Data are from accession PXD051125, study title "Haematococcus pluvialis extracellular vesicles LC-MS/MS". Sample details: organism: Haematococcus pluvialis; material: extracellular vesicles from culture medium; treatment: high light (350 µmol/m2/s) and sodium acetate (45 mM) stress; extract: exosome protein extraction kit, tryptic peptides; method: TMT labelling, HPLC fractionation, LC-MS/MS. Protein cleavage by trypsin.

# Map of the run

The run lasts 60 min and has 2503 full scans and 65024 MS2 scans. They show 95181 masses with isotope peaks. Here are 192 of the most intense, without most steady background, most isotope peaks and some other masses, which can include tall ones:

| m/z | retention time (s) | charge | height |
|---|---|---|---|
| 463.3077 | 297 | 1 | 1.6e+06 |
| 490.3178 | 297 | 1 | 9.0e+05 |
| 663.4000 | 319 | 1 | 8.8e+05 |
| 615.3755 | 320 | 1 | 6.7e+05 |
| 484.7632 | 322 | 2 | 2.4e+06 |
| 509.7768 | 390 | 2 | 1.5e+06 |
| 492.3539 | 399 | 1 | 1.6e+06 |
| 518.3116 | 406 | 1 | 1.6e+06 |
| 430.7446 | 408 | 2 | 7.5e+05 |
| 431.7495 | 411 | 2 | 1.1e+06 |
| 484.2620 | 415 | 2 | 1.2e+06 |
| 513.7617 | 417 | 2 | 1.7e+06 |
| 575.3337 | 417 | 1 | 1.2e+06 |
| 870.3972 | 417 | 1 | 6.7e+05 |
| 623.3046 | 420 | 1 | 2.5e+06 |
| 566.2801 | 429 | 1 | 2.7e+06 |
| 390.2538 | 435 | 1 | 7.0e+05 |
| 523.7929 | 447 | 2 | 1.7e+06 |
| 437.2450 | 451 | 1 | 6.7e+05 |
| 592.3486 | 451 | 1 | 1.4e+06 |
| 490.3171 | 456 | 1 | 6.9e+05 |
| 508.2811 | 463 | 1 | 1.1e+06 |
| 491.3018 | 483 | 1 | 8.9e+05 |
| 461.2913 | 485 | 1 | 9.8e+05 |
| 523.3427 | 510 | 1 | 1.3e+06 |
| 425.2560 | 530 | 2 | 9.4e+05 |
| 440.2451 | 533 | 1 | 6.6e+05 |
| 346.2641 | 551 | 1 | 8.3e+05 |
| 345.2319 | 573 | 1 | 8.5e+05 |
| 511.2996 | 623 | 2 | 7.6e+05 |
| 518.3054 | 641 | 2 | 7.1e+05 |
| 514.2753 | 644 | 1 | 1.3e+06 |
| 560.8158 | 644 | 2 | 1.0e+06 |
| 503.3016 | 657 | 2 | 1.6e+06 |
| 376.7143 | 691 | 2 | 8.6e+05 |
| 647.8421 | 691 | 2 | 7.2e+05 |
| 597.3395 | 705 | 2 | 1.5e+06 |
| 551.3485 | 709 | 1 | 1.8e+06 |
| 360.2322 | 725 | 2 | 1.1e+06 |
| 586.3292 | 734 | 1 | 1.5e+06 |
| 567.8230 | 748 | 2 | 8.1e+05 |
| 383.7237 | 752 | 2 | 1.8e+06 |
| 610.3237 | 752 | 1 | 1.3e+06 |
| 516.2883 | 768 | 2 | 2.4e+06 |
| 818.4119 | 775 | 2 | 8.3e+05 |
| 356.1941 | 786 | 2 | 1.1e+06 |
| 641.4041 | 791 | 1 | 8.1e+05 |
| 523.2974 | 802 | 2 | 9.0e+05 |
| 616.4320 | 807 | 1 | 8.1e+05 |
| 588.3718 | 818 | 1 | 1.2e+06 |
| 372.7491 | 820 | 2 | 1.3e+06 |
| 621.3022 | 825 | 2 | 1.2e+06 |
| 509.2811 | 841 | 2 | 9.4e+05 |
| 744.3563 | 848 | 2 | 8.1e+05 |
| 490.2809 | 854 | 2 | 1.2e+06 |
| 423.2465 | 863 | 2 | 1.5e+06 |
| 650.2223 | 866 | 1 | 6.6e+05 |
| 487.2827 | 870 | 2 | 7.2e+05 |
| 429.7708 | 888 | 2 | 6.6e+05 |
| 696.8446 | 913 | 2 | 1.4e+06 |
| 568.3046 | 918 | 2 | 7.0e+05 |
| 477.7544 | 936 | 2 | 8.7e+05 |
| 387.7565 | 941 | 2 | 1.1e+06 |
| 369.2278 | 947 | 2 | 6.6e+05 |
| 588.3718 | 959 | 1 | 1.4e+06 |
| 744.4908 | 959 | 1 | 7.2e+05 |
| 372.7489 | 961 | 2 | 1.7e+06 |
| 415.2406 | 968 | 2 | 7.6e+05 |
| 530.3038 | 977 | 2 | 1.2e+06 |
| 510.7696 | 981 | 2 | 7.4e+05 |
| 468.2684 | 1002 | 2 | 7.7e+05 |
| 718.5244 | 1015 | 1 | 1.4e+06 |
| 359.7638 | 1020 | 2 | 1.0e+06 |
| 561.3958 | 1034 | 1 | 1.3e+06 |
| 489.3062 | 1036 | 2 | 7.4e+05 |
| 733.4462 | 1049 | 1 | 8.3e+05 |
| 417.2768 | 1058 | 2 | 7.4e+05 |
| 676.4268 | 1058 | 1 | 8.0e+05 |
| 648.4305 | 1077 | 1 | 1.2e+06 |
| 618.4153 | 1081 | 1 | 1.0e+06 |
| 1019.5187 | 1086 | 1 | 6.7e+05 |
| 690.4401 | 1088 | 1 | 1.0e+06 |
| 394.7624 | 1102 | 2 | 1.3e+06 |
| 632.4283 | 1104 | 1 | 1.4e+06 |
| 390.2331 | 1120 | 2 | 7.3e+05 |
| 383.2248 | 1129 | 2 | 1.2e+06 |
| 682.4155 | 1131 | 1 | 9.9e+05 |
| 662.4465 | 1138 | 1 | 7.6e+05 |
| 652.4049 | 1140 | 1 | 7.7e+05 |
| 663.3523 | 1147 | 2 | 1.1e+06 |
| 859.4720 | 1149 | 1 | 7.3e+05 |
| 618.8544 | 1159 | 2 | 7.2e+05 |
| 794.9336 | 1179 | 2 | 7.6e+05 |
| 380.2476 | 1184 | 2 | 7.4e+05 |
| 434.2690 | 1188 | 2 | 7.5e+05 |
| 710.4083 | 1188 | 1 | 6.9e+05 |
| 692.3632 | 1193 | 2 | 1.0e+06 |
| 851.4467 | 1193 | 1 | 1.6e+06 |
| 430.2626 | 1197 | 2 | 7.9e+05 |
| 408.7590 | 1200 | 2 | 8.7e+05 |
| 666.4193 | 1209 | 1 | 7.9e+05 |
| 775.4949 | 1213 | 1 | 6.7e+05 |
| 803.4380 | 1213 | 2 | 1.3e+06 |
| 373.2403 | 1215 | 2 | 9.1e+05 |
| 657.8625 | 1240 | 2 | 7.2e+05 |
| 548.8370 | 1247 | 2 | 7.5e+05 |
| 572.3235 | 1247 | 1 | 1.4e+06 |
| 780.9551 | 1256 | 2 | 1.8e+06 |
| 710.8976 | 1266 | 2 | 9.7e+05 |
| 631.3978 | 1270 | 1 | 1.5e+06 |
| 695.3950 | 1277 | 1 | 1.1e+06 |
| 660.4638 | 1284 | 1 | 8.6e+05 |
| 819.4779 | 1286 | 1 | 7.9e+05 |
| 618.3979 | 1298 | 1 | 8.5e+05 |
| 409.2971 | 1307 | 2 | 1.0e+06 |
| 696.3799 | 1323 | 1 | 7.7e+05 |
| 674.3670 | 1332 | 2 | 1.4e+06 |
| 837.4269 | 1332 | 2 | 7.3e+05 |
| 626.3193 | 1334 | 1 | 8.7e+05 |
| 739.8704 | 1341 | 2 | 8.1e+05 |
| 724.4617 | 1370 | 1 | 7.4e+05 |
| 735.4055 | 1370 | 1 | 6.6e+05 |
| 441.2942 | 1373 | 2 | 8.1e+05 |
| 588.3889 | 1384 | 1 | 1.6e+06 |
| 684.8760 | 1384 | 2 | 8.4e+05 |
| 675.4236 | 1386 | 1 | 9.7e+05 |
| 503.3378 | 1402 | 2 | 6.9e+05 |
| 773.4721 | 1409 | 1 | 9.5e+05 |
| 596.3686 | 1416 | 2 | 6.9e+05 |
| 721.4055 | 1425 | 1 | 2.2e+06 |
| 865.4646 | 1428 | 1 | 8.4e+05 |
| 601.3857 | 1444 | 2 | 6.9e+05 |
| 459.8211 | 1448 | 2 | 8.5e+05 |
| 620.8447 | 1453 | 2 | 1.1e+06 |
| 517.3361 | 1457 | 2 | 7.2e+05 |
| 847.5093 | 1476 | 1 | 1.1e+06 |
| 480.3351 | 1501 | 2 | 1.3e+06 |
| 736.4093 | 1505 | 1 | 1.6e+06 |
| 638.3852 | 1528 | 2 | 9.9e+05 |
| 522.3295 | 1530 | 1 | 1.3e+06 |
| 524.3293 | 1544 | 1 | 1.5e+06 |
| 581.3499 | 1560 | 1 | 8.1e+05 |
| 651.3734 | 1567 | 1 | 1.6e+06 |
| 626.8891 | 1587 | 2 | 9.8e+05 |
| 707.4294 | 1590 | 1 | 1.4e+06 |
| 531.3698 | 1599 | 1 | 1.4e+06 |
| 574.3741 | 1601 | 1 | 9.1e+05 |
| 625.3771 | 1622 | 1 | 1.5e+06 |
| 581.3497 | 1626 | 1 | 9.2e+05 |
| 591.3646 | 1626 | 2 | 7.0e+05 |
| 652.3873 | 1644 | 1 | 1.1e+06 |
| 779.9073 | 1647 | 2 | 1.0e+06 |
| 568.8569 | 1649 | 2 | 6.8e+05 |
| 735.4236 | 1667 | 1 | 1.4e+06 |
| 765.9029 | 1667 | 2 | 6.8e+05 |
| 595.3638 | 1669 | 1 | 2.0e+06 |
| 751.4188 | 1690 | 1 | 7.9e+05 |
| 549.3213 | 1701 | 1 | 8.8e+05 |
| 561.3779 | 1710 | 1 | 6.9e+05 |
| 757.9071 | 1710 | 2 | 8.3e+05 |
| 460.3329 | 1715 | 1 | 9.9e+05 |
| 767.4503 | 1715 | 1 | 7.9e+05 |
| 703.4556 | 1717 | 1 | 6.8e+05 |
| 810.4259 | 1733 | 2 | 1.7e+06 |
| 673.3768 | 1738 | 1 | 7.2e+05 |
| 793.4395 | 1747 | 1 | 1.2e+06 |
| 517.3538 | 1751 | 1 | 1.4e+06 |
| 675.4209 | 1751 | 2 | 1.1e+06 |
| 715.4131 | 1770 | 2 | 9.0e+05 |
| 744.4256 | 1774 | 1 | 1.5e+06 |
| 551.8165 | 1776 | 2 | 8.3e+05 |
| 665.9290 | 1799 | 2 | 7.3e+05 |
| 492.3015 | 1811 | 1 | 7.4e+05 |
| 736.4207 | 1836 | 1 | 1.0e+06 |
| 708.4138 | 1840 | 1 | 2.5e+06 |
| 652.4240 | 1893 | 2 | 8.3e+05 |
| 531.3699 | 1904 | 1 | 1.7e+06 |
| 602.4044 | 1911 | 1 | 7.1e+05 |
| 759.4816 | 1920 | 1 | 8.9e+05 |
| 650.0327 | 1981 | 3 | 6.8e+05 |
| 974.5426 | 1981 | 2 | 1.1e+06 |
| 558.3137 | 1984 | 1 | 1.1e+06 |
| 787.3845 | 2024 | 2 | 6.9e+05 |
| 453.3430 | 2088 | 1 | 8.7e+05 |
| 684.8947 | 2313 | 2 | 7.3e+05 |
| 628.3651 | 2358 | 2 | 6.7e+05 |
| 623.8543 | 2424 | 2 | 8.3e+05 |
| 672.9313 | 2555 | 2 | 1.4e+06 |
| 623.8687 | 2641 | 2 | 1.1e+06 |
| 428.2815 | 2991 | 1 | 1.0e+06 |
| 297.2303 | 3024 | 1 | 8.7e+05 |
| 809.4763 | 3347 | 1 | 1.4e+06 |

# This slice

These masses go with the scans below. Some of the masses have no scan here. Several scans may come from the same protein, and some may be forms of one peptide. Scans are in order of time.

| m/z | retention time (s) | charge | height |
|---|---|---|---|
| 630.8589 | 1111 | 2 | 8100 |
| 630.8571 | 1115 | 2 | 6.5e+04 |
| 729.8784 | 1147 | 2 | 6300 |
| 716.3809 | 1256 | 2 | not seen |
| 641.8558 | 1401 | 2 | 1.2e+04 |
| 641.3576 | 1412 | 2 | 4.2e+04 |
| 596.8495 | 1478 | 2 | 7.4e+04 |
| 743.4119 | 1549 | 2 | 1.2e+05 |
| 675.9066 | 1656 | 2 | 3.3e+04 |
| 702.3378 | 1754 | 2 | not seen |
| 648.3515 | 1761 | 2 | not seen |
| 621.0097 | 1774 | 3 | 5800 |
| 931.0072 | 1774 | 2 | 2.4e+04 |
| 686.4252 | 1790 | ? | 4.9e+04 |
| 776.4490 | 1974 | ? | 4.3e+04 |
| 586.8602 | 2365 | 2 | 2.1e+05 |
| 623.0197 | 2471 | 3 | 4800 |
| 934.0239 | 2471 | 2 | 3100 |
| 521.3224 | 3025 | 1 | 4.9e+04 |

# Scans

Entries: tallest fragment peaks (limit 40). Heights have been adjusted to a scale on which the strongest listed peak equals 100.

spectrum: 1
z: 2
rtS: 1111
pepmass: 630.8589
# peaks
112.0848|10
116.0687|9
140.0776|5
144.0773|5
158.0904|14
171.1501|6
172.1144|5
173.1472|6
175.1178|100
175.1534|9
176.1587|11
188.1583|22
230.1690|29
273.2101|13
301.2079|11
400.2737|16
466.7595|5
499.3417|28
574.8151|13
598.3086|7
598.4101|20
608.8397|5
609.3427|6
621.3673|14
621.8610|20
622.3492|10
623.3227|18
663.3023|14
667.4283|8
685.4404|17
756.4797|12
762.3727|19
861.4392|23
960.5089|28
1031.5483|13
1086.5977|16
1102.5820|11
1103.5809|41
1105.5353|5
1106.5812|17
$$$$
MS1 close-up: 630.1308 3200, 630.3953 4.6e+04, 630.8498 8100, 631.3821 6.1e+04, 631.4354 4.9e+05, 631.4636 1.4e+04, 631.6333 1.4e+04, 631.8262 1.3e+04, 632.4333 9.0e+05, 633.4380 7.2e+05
Hits:
1. [+229.1629]-AVVVSATNDR: 99%
Ions assigned: y_1 175.1178, tag ion 230.1690, b_3 499.3417, y_9 960.5089, y_8 861.4392, b_4 598.4101, y_7 762.3727, b_5 685.4404, b_2 400.2737, b_9 1086.5977, y_1-NH3 158.0904, y_6 663.3023, a_1 273.2101, b_6 756.4797, b_1 301.2079, p-NH3++ 622.3492, imm R-NH3 112.0848, b_5-H2O 667.4283

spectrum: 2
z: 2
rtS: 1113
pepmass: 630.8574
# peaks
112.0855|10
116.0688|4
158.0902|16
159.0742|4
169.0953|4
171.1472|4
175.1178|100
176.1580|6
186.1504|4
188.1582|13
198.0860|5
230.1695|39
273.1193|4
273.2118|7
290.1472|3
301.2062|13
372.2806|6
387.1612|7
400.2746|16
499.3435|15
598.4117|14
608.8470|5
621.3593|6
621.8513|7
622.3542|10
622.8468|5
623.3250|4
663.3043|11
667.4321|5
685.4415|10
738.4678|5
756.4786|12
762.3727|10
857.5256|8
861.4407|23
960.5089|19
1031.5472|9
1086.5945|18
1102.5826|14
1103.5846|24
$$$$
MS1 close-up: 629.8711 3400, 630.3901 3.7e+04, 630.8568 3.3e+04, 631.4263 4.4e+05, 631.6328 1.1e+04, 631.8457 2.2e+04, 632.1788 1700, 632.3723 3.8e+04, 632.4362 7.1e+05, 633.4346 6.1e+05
The same precursor as scan 1 and at about the same time. Recurring here: that scan's b_5, b_6, b_9, y_1, y_6, y_7, y_8 and y_9.
Hits:
1. [+229.1629]-AVVVSATNDR: 99%
Ions assigned: y_1 175.1178, tag ion 230.1695, y_8 861.4407, y_9 960.5089, b_9 1086.5945, y_1-NH3 158.0902, b_2 400.2746, b_3 499.3435, b_4 598.4117, b_1 301.2062, b_6 756.4786, y_6 663.3043, p-H2O++ iso1 622.3542, y_7 762.3727, imm R-NH3 112.0855, b_5 685.4415, b_7 857.5256, a_1 273.2118, p-H2O++ 621.8513, y_3-NH3 387.1612, a_2 372.2806, b_5-H2O 667.4321, b_6-H2O 738.4678, y_2-NH3 273.1193, int(SA) 159.0742, y_2 290.1472

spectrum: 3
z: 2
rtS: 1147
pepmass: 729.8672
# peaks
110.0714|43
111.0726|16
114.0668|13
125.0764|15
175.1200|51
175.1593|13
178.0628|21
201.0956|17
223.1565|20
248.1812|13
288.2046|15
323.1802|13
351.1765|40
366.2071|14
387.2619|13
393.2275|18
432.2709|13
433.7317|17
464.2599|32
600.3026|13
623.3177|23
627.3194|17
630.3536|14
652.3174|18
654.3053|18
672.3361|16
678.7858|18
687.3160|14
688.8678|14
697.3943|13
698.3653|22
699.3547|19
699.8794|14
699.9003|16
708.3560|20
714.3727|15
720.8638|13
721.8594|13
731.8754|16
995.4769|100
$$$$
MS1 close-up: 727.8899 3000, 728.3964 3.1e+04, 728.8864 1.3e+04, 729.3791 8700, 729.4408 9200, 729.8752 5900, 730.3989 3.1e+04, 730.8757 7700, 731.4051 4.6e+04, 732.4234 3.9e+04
Hits:
1. VNHIYINSDDIR: 99%
Ions assigned: y_8 995.4769, y_1 175.1200, imm H 110.0714, b_3 351.1765, b_4 464.2599, y_10++ 623.3177, b_5 627.3194, y_2 288.2046, a_3 323.1802, p-H2O++ 720.8638

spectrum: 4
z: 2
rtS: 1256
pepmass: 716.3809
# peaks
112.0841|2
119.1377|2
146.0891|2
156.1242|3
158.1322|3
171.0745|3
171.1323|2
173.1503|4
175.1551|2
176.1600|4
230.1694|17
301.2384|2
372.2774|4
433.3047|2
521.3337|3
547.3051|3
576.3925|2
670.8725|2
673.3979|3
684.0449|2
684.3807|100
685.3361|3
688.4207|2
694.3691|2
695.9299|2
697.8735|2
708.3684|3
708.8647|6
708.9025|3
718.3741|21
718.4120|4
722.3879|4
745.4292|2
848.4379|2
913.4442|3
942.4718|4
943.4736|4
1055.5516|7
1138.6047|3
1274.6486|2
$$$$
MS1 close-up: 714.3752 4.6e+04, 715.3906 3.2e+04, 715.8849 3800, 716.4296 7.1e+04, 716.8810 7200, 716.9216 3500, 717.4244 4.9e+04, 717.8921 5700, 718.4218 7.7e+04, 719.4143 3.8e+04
Hits:
1. [+229.1629]-M[+15.9949]LGYSDSGK[+229.1629]: 75%
Ions assigned: p-CH4SO++ 684.3807, tag ion 230.1694, y_8 1055.5516, y_7 iso1 943.4736, y_5 722.3879, y_7 942.4718, b_3 547.3051, y_2 433.3047, b_6-CH4SO 848.4379

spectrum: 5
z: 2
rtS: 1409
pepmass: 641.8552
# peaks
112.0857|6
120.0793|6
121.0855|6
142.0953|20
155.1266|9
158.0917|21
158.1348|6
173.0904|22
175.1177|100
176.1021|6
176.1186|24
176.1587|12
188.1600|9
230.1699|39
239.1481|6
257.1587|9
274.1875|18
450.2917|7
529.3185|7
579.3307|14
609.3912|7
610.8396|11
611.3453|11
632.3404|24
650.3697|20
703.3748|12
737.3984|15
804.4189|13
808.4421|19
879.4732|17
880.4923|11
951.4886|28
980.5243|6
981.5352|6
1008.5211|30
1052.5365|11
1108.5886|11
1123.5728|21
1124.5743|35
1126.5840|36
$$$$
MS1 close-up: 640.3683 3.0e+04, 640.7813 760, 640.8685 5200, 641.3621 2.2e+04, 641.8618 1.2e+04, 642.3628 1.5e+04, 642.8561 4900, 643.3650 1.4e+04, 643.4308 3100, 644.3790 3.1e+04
Hits:
1. [+229.1629]-TFTASAAEVR at M+1: 99%
Ions assigned: y_1 175.1177, tag ion 230.1699, b_8 1008.5211, y_9 951.4886, y_6 632.3404, int(TA) 173.0904, y_1-NH3 158.0917, b_4 650.3697, b_6 808.4421, y_2 274.1875, b_7 879.4732, b_5 737.3984, b_3 579.3307, y_8 804.4189, y_7 703.3748, y_2-NH3 257.1587, a_2 450.2917, a_8 iso1 981.5352, imm F 120.0793, a_8 980.5243, imm R-NH3 112.0857

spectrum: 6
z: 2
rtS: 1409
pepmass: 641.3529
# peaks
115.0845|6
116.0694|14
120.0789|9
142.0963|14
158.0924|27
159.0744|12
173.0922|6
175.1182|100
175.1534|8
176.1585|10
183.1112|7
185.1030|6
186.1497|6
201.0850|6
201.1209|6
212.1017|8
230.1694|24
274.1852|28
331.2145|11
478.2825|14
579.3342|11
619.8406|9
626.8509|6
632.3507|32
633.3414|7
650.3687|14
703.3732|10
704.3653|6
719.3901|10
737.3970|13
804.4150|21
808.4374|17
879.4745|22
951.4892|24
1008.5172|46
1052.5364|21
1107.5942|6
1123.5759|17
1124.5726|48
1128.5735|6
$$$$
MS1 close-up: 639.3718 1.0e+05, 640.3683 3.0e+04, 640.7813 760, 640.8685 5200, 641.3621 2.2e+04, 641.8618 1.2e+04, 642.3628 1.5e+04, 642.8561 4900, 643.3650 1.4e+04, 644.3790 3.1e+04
Hits:
1. [+229.1629]-TFTASAAEVR: 99%
Ions assigned: y_1 175.1182, b_8 1008.5172, p-H2O++ 632.3507, y_2 274.1852, y_1-NH3 158.0924, tag ion 230.1694, y_9 951.4892, b_7 879.4745, y_8 804.4150, b_6 808.4374, b_2 478.2825, b_4 650.3687, b_5 737.3970, int(AS) 159.0744, b_3 579.3342, b_1 331.2145, y_7 703.3732, b_5-H2O 719.3901, imm F 120.0789, b_9 1107.5942, int(TA) 173.0922, int(AE) 201.0850

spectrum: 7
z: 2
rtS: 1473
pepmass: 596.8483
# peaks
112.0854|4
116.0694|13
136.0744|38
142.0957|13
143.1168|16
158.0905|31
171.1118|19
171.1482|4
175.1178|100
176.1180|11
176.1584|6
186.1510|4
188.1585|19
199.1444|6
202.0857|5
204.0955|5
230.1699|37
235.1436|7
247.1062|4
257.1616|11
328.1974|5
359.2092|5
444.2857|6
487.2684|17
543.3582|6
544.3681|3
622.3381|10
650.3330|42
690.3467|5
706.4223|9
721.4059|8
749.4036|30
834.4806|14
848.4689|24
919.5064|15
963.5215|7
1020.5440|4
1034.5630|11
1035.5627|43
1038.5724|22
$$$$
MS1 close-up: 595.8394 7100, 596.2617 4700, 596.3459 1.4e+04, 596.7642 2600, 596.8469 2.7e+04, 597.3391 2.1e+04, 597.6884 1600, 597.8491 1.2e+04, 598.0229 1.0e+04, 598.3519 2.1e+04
Hits:
1. [+229.1629]-EQYVVAVR: 99%
Ions assigned: y_1 175.1178, b_3 650.3330, imm Y 136.0744, tag ion 230.1699, y_1-NH3 158.0905, b_4 749.4036, b_5 848.4689, int(VA) 171.1118, b_2 487.2684, int(VA-CO) 143.1168, b_6 919.5064, y_7 834.4806, y_2-NH3 257.1616, a_3 622.3381, y_6 706.4223, a_4 721.4059, int(VV) 199.1444, y_5 543.3582, y_4 444.2857, y_3-NH3 328.1974, b_1 359.2092, imm R-NH3 112.0854, int(VV-CO) 171.1482

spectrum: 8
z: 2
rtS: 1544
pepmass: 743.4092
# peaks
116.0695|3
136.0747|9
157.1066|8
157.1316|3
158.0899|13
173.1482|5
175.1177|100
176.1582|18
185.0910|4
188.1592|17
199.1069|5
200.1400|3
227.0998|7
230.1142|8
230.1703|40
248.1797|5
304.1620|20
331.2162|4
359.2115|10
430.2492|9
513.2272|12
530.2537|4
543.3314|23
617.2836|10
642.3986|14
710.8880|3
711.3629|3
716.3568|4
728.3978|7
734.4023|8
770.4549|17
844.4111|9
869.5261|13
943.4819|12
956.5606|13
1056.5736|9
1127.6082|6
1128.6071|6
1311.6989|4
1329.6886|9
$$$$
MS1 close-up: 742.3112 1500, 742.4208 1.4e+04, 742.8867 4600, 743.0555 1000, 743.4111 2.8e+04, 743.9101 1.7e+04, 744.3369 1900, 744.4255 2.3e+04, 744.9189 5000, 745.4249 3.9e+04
Hits:
1. [+229.1629]-EAIVQVSPEER: 99%
Ions assigned: y_1 175.1177, tag ion 230.1703, b_3 543.3314, y_2 304.1620, b_5 770.4549, b_4 642.3986, b_7 956.5606, y_1-NH3 158.0899, b_6 869.5261, y_4-NH3 513.2272, y_8 943.4819, y_5 617.2836, b_1 359.2115, b_2 430.2492, y_7 844.4111, y_9 1056.5736, y_1-H2O 157.1066, p-H2O++ 734.4023, int(PE) 227.0998, y_10 iso1 1128.6071, y_10 1127.6082, int(PE-CO) 199.1069, y_6 716.3568, a_1 331.2162, y_4 530.2537, b_10 1311.6989, int(SP) 185.0910

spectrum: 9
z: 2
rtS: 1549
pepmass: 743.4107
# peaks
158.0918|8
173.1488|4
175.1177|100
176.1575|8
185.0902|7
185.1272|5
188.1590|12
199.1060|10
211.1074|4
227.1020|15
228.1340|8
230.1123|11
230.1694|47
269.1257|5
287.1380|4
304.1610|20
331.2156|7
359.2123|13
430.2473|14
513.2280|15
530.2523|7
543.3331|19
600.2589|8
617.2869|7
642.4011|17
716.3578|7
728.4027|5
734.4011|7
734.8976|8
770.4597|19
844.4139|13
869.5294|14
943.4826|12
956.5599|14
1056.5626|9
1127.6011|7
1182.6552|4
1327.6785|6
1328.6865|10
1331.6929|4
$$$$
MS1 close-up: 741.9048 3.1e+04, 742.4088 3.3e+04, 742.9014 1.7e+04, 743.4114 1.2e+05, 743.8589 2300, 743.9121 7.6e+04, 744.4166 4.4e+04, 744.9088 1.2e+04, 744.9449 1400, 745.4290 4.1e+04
The same precursor as scan 8 and at about the same time. Shared peaks include that scan's y_2, y_4, y_5, y_6, y_7, y_8, y_9 and y_10.
Hits:
1. [+229.1629]-EAIVQVSPEER: 99%
Ions assigned: y_1 175.1177, tag ion 230.1694, y_2 304.1610, b_5 770.4597, b_3 543.3331, b_4 642.4011, y_4-NH3 513.2280, int(PE) 227.1020, b_2 430.2473, b_7 956.5599, b_6 869.5294, y_7 844.4139, b_1 359.2123, y_8 943.4826, int(PE-CO) 199.1060, y_9 1056.5626, p-NH3++ 734.8976, y_1-NH3 158.0918, y_5-NH3 600.2589, int(VQ) 228.1340, a_1 331.2156, p-H2O++ 734.4011, y_5 617.2869, y_6 716.3578, y_4 530.2523, y_10 1127.6011, int(SP) 185.0902, int(AI) 185.1272, b_9 1182.6552, y_2-NH3 287.1380

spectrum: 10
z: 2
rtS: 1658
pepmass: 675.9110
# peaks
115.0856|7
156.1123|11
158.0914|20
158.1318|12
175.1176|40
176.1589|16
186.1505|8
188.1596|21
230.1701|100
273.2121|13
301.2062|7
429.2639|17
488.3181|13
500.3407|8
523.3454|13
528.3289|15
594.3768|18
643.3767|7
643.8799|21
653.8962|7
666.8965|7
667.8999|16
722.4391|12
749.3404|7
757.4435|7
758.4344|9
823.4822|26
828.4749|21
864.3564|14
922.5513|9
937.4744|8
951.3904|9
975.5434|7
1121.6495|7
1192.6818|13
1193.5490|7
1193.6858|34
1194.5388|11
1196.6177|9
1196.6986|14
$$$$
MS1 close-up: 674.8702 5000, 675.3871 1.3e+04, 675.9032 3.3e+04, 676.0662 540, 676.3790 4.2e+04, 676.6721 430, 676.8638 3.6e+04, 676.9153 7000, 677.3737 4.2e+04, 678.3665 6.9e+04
Hits:
1. [+229.1629]-AQVTQAFK[+229.1629]: 99%
Ions assigned: tag ion 230.1701, y_5 823.4822, b_6 828.4749, y_3 594.3768, b_2 429.2639, b_3 528.3289, a_1 273.2121, y_2 523.3454, y_4 722.4391, y_6 922.5513, a_3 500.3407, b_1 301.2062, p-H2O++ 666.8965, b_7 975.5434, b_5 757.4435

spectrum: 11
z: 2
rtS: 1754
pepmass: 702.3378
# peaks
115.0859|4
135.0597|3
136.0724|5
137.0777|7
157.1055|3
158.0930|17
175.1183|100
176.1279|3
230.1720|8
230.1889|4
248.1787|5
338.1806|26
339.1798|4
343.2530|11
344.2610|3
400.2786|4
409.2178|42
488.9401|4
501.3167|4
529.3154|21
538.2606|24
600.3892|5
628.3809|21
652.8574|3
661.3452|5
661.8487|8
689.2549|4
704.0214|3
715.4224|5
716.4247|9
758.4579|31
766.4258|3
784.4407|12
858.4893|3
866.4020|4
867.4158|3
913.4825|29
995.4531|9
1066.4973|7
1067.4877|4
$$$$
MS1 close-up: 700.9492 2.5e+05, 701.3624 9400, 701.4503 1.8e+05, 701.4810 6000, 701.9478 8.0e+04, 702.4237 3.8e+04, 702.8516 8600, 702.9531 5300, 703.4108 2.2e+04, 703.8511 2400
Hits:
1. [+229.1629]-LGEVSC[+47.9847]EAYR: 90%
Ions assigned: y_1 175.1183, y_3 409.2178, y_2 338.1806, y_4 538.2606, b_4 628.3809, b_3 529.3154, y_1-NH3 158.0930, b_1 343.2530, b_7 995.4531, b_8 1066.4973, b_5 715.4224, a_4 600.3892, b_2 400.2786, a_3 501.3167, y_5 689.2549, b_6 866.4020

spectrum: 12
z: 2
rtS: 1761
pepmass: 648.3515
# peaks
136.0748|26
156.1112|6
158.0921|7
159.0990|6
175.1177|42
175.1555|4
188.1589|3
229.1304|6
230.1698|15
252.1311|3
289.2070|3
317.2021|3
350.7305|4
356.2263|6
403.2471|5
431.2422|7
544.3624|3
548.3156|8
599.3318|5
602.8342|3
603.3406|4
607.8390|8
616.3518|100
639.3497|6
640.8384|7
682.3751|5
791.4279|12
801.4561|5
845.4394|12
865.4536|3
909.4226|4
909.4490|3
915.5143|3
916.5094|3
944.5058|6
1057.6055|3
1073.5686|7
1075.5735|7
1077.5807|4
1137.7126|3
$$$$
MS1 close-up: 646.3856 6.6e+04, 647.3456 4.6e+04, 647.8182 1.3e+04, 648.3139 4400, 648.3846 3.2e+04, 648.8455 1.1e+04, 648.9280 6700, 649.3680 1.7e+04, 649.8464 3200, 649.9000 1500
Hits:
1. [+229.1629]-SNPAM[+15.9949]YVLR: 99%
Ions assigned: p-CH4SO++ 616.3518, y_1 175.1177, imm Y 136.0748, tag ion 230.1698, y_1-NH3 158.0921, b_2 431.2422, a_2 403.2471, b_4 599.3318, y_7-CH4SO 801.4561, b_6 909.4226, a_1 289.2070, b_1 317.2021, y_7 865.4536

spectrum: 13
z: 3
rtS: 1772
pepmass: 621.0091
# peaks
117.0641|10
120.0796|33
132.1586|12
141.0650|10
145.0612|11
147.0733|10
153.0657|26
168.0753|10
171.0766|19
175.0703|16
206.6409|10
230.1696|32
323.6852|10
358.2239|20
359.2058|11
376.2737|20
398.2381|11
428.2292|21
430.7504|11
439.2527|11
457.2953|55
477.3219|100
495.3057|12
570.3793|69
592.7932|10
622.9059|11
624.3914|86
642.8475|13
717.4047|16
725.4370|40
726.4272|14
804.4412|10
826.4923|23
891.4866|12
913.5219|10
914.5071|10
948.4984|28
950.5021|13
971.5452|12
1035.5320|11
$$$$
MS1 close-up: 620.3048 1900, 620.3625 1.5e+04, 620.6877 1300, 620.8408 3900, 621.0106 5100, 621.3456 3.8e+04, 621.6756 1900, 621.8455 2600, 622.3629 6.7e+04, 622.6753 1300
Hits:
1. [+229.1629]-QVLM[+15.9949]SSGSTTFTK[+229.1629]: 99%
Ions assigned: y_2 477.3219, y_3 624.3914, b_3 570.3793, b_2 457.2953, y_4 725.4370, imm F 120.0796, tag ion 230.1696, b_7 948.4984, y_5 826.4923, b_1 358.2239, y_1 376.2737, b_4 717.4047, int(SS) 175.0703, b_6 891.4866, b_8 1035.5320, int(SG) 145.0612, b_5 804.4412, int(SG-CO) 117.0641, y_6 913.5219

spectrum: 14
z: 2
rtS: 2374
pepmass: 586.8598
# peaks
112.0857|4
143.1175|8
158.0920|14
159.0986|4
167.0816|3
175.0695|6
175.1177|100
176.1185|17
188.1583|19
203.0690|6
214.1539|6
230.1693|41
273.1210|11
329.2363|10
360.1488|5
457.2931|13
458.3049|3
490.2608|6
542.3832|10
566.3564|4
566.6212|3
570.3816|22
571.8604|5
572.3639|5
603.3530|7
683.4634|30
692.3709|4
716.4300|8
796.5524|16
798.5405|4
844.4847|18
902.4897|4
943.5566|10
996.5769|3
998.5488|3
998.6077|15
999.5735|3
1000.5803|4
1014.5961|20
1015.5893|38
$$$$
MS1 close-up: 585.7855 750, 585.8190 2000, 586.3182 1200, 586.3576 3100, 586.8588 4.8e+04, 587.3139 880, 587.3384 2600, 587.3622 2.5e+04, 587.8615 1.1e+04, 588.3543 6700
Hits:
1. [+229.1629]-VQLLLSDR: 90%
Ions assigned: y_1 175.1177, tag ion 230.1693, b_4 683.4634, b_3 570.3816, y_7 844.4847, b_5 796.5524, b_7 998.6077, y_1-NH3 158.0920, b_2 457.2931, y_2-NH3 273.1210, a_3 542.3832, b_1 329.2363, y_6 716.4300, y_5 603.3530, y_4 490.2608, y_3-NH3 360.1488, imm R-NH3 112.0857

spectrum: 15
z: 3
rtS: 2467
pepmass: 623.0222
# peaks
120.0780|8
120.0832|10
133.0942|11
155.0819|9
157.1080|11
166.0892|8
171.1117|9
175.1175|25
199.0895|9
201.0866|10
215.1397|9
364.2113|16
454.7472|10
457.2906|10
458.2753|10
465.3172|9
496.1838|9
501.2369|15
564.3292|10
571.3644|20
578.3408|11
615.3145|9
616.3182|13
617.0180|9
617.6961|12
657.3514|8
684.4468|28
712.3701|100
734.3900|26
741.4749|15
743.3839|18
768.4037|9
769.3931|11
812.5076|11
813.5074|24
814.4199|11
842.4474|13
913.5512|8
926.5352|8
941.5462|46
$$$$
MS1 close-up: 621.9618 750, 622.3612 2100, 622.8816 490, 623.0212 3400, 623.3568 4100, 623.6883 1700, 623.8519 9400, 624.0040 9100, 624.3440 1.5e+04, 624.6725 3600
Hits:
1. [+229.1629]-DIILGAEITPPSQQR: 99%
Ions assigned: y_6 712.3701, b_7 941.5462, b_4 684.4468, y_1 175.1175, b_3 571.3644, y_4-NH3 501.2369, b_5 741.4749, b_6 812.5076, y_1-H2O 157.1080, b_2 458.2753, int(AE) 201.0866, y_8-H2O++ 454.7472, int(LG) 171.1117, p-H2O+++ 617.0180, y_5 615.3145, int(IT) 215.1397, a_7 913.5512

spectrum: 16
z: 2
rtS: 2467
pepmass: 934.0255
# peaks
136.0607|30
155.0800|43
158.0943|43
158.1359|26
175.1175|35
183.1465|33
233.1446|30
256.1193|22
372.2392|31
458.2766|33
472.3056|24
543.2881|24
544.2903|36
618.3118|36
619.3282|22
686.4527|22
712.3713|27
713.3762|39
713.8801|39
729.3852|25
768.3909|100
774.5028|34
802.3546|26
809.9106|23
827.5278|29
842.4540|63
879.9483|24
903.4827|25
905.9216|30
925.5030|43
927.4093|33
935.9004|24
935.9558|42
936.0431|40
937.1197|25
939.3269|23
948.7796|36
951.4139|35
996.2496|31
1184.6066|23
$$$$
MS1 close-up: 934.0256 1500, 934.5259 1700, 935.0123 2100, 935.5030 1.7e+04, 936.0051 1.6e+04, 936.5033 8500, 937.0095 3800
The same neutral mass as scan 15, in a different charge state and at about the same time. Shared peaks include scan 15's b_2, y_1 and y_6.
Hits:
1. [+229.1629]-DIILGAEITPPSQQR: 60%
Ions assigned: y_1-NH3 158.0943, p-NH3++ 925.5030, y_1 175.1175, b_2 458.2766, y_6 712.3713

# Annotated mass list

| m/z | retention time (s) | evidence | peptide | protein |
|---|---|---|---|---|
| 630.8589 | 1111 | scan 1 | [+229.1629]-AVVVSATNDR | Uncharacterized protein (A0A699Z6B0) |
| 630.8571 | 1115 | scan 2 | [+229.1629]-AVVVSATNDR | Uncharacterized protein (A0A699Z6B0) |
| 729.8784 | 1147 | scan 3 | VNHIYINSDDIR | MPN domain-containing protein (A0A699Z503) |
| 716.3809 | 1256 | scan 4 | [+229.1629]-M[+15.9949]LGYSDSGK[+229.1629] (uncertain) | Phosphoenolpyruvate carboxylase 4 (A0A6A0ABZ8), if the peptide is right |
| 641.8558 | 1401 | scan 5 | [+229.1629]-TFTASAAEVR at M+1 | FAD-binding PCMH-type domain-containing protein (A0A699ZGF7) |
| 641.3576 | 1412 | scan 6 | [+229.1629]-TFTASAAEVR | FAD-binding PCMH-type domain-containing protein (A0A699ZGF7) |
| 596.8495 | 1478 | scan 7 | [+229.1629]-EQYVVAVR | MPN domain-containing protein (A0A699Z503) |
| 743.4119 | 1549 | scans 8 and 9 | [+229.1629]-EAIVQVSPEER | Phosphoenolpyruvate carboxylase 4 (A0A6A0ABZ8) |
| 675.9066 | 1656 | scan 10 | [+229.1629]-AQVTQAFK[+229.1629] | FAD-binding PCMH-type domain-containing protein (A0A699ZGF7) |
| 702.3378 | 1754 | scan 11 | [+229.1629]-LGEVSC[+47.9847]EAYR | Phosphoenolpyruvate carboxylase 4 (A0A6A0ABZ8) |
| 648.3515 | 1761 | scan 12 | [+229.1629]-SNPAM[+15.9949]YVLR | MPN domain-containing protein (A0A699Z503) |
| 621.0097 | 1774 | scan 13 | [+229.1629]-QVLM[+15.9949]SSGSTTFTK[+229.1629] | MPN domain-containing protein (A0A699Z503) |
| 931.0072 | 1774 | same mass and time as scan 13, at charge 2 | [+229.1629]-QVLM[+15.9949]SSGSTTFTK[+229.1629] | MPN domain-containing protein (A0A699Z503) |
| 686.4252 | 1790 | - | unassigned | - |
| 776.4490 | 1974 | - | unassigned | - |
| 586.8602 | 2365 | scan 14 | [+229.1629]-VQLLLSDR | MPN domain-containing protein (A0A699Z503) |
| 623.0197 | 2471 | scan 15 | [+229.1629]-DIILGAEITPPSQQR | MPN domain-containing protein (A0A699Z503) |
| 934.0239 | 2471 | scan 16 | [+229.1629]-DIILGAEITPPSQQR (uncertain) | MPN domain-containing protein (A0A699Z503), if the peptide is right |
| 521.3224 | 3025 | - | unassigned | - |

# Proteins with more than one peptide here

- Scans 3, 7, 12, 13, 14 and 15: 6 peptides of MPN domain-containing protein (HaLaN_10407, A0A699Z503, Haematococcus lacustris). These scans cover residues 453-460, 839-851, 1329-1337, 1602-1616, 1680-1691 and 1854-1861 of its 1929 residues. Scan 16 may belong here too.
- Scans 5, 6 and 10: 2 peptides of FAD-binding PCMH-type domain-containing protein (HaLaN_18248, A0A699ZGF7, Haematococcus lacustris). These scans cover residues 200-209 and 448-455 of its 529 residues.
- Scans 8, 9 and 11: 2 peptides of Phosphoenolpyruvate carboxylase 4 (HaLaN_29239, A0A6A0ABZ8, Haematococcus lacustris). These scans cover residues 86-96 and 259-268 of its 618 residues. Scan 4 may belong here too.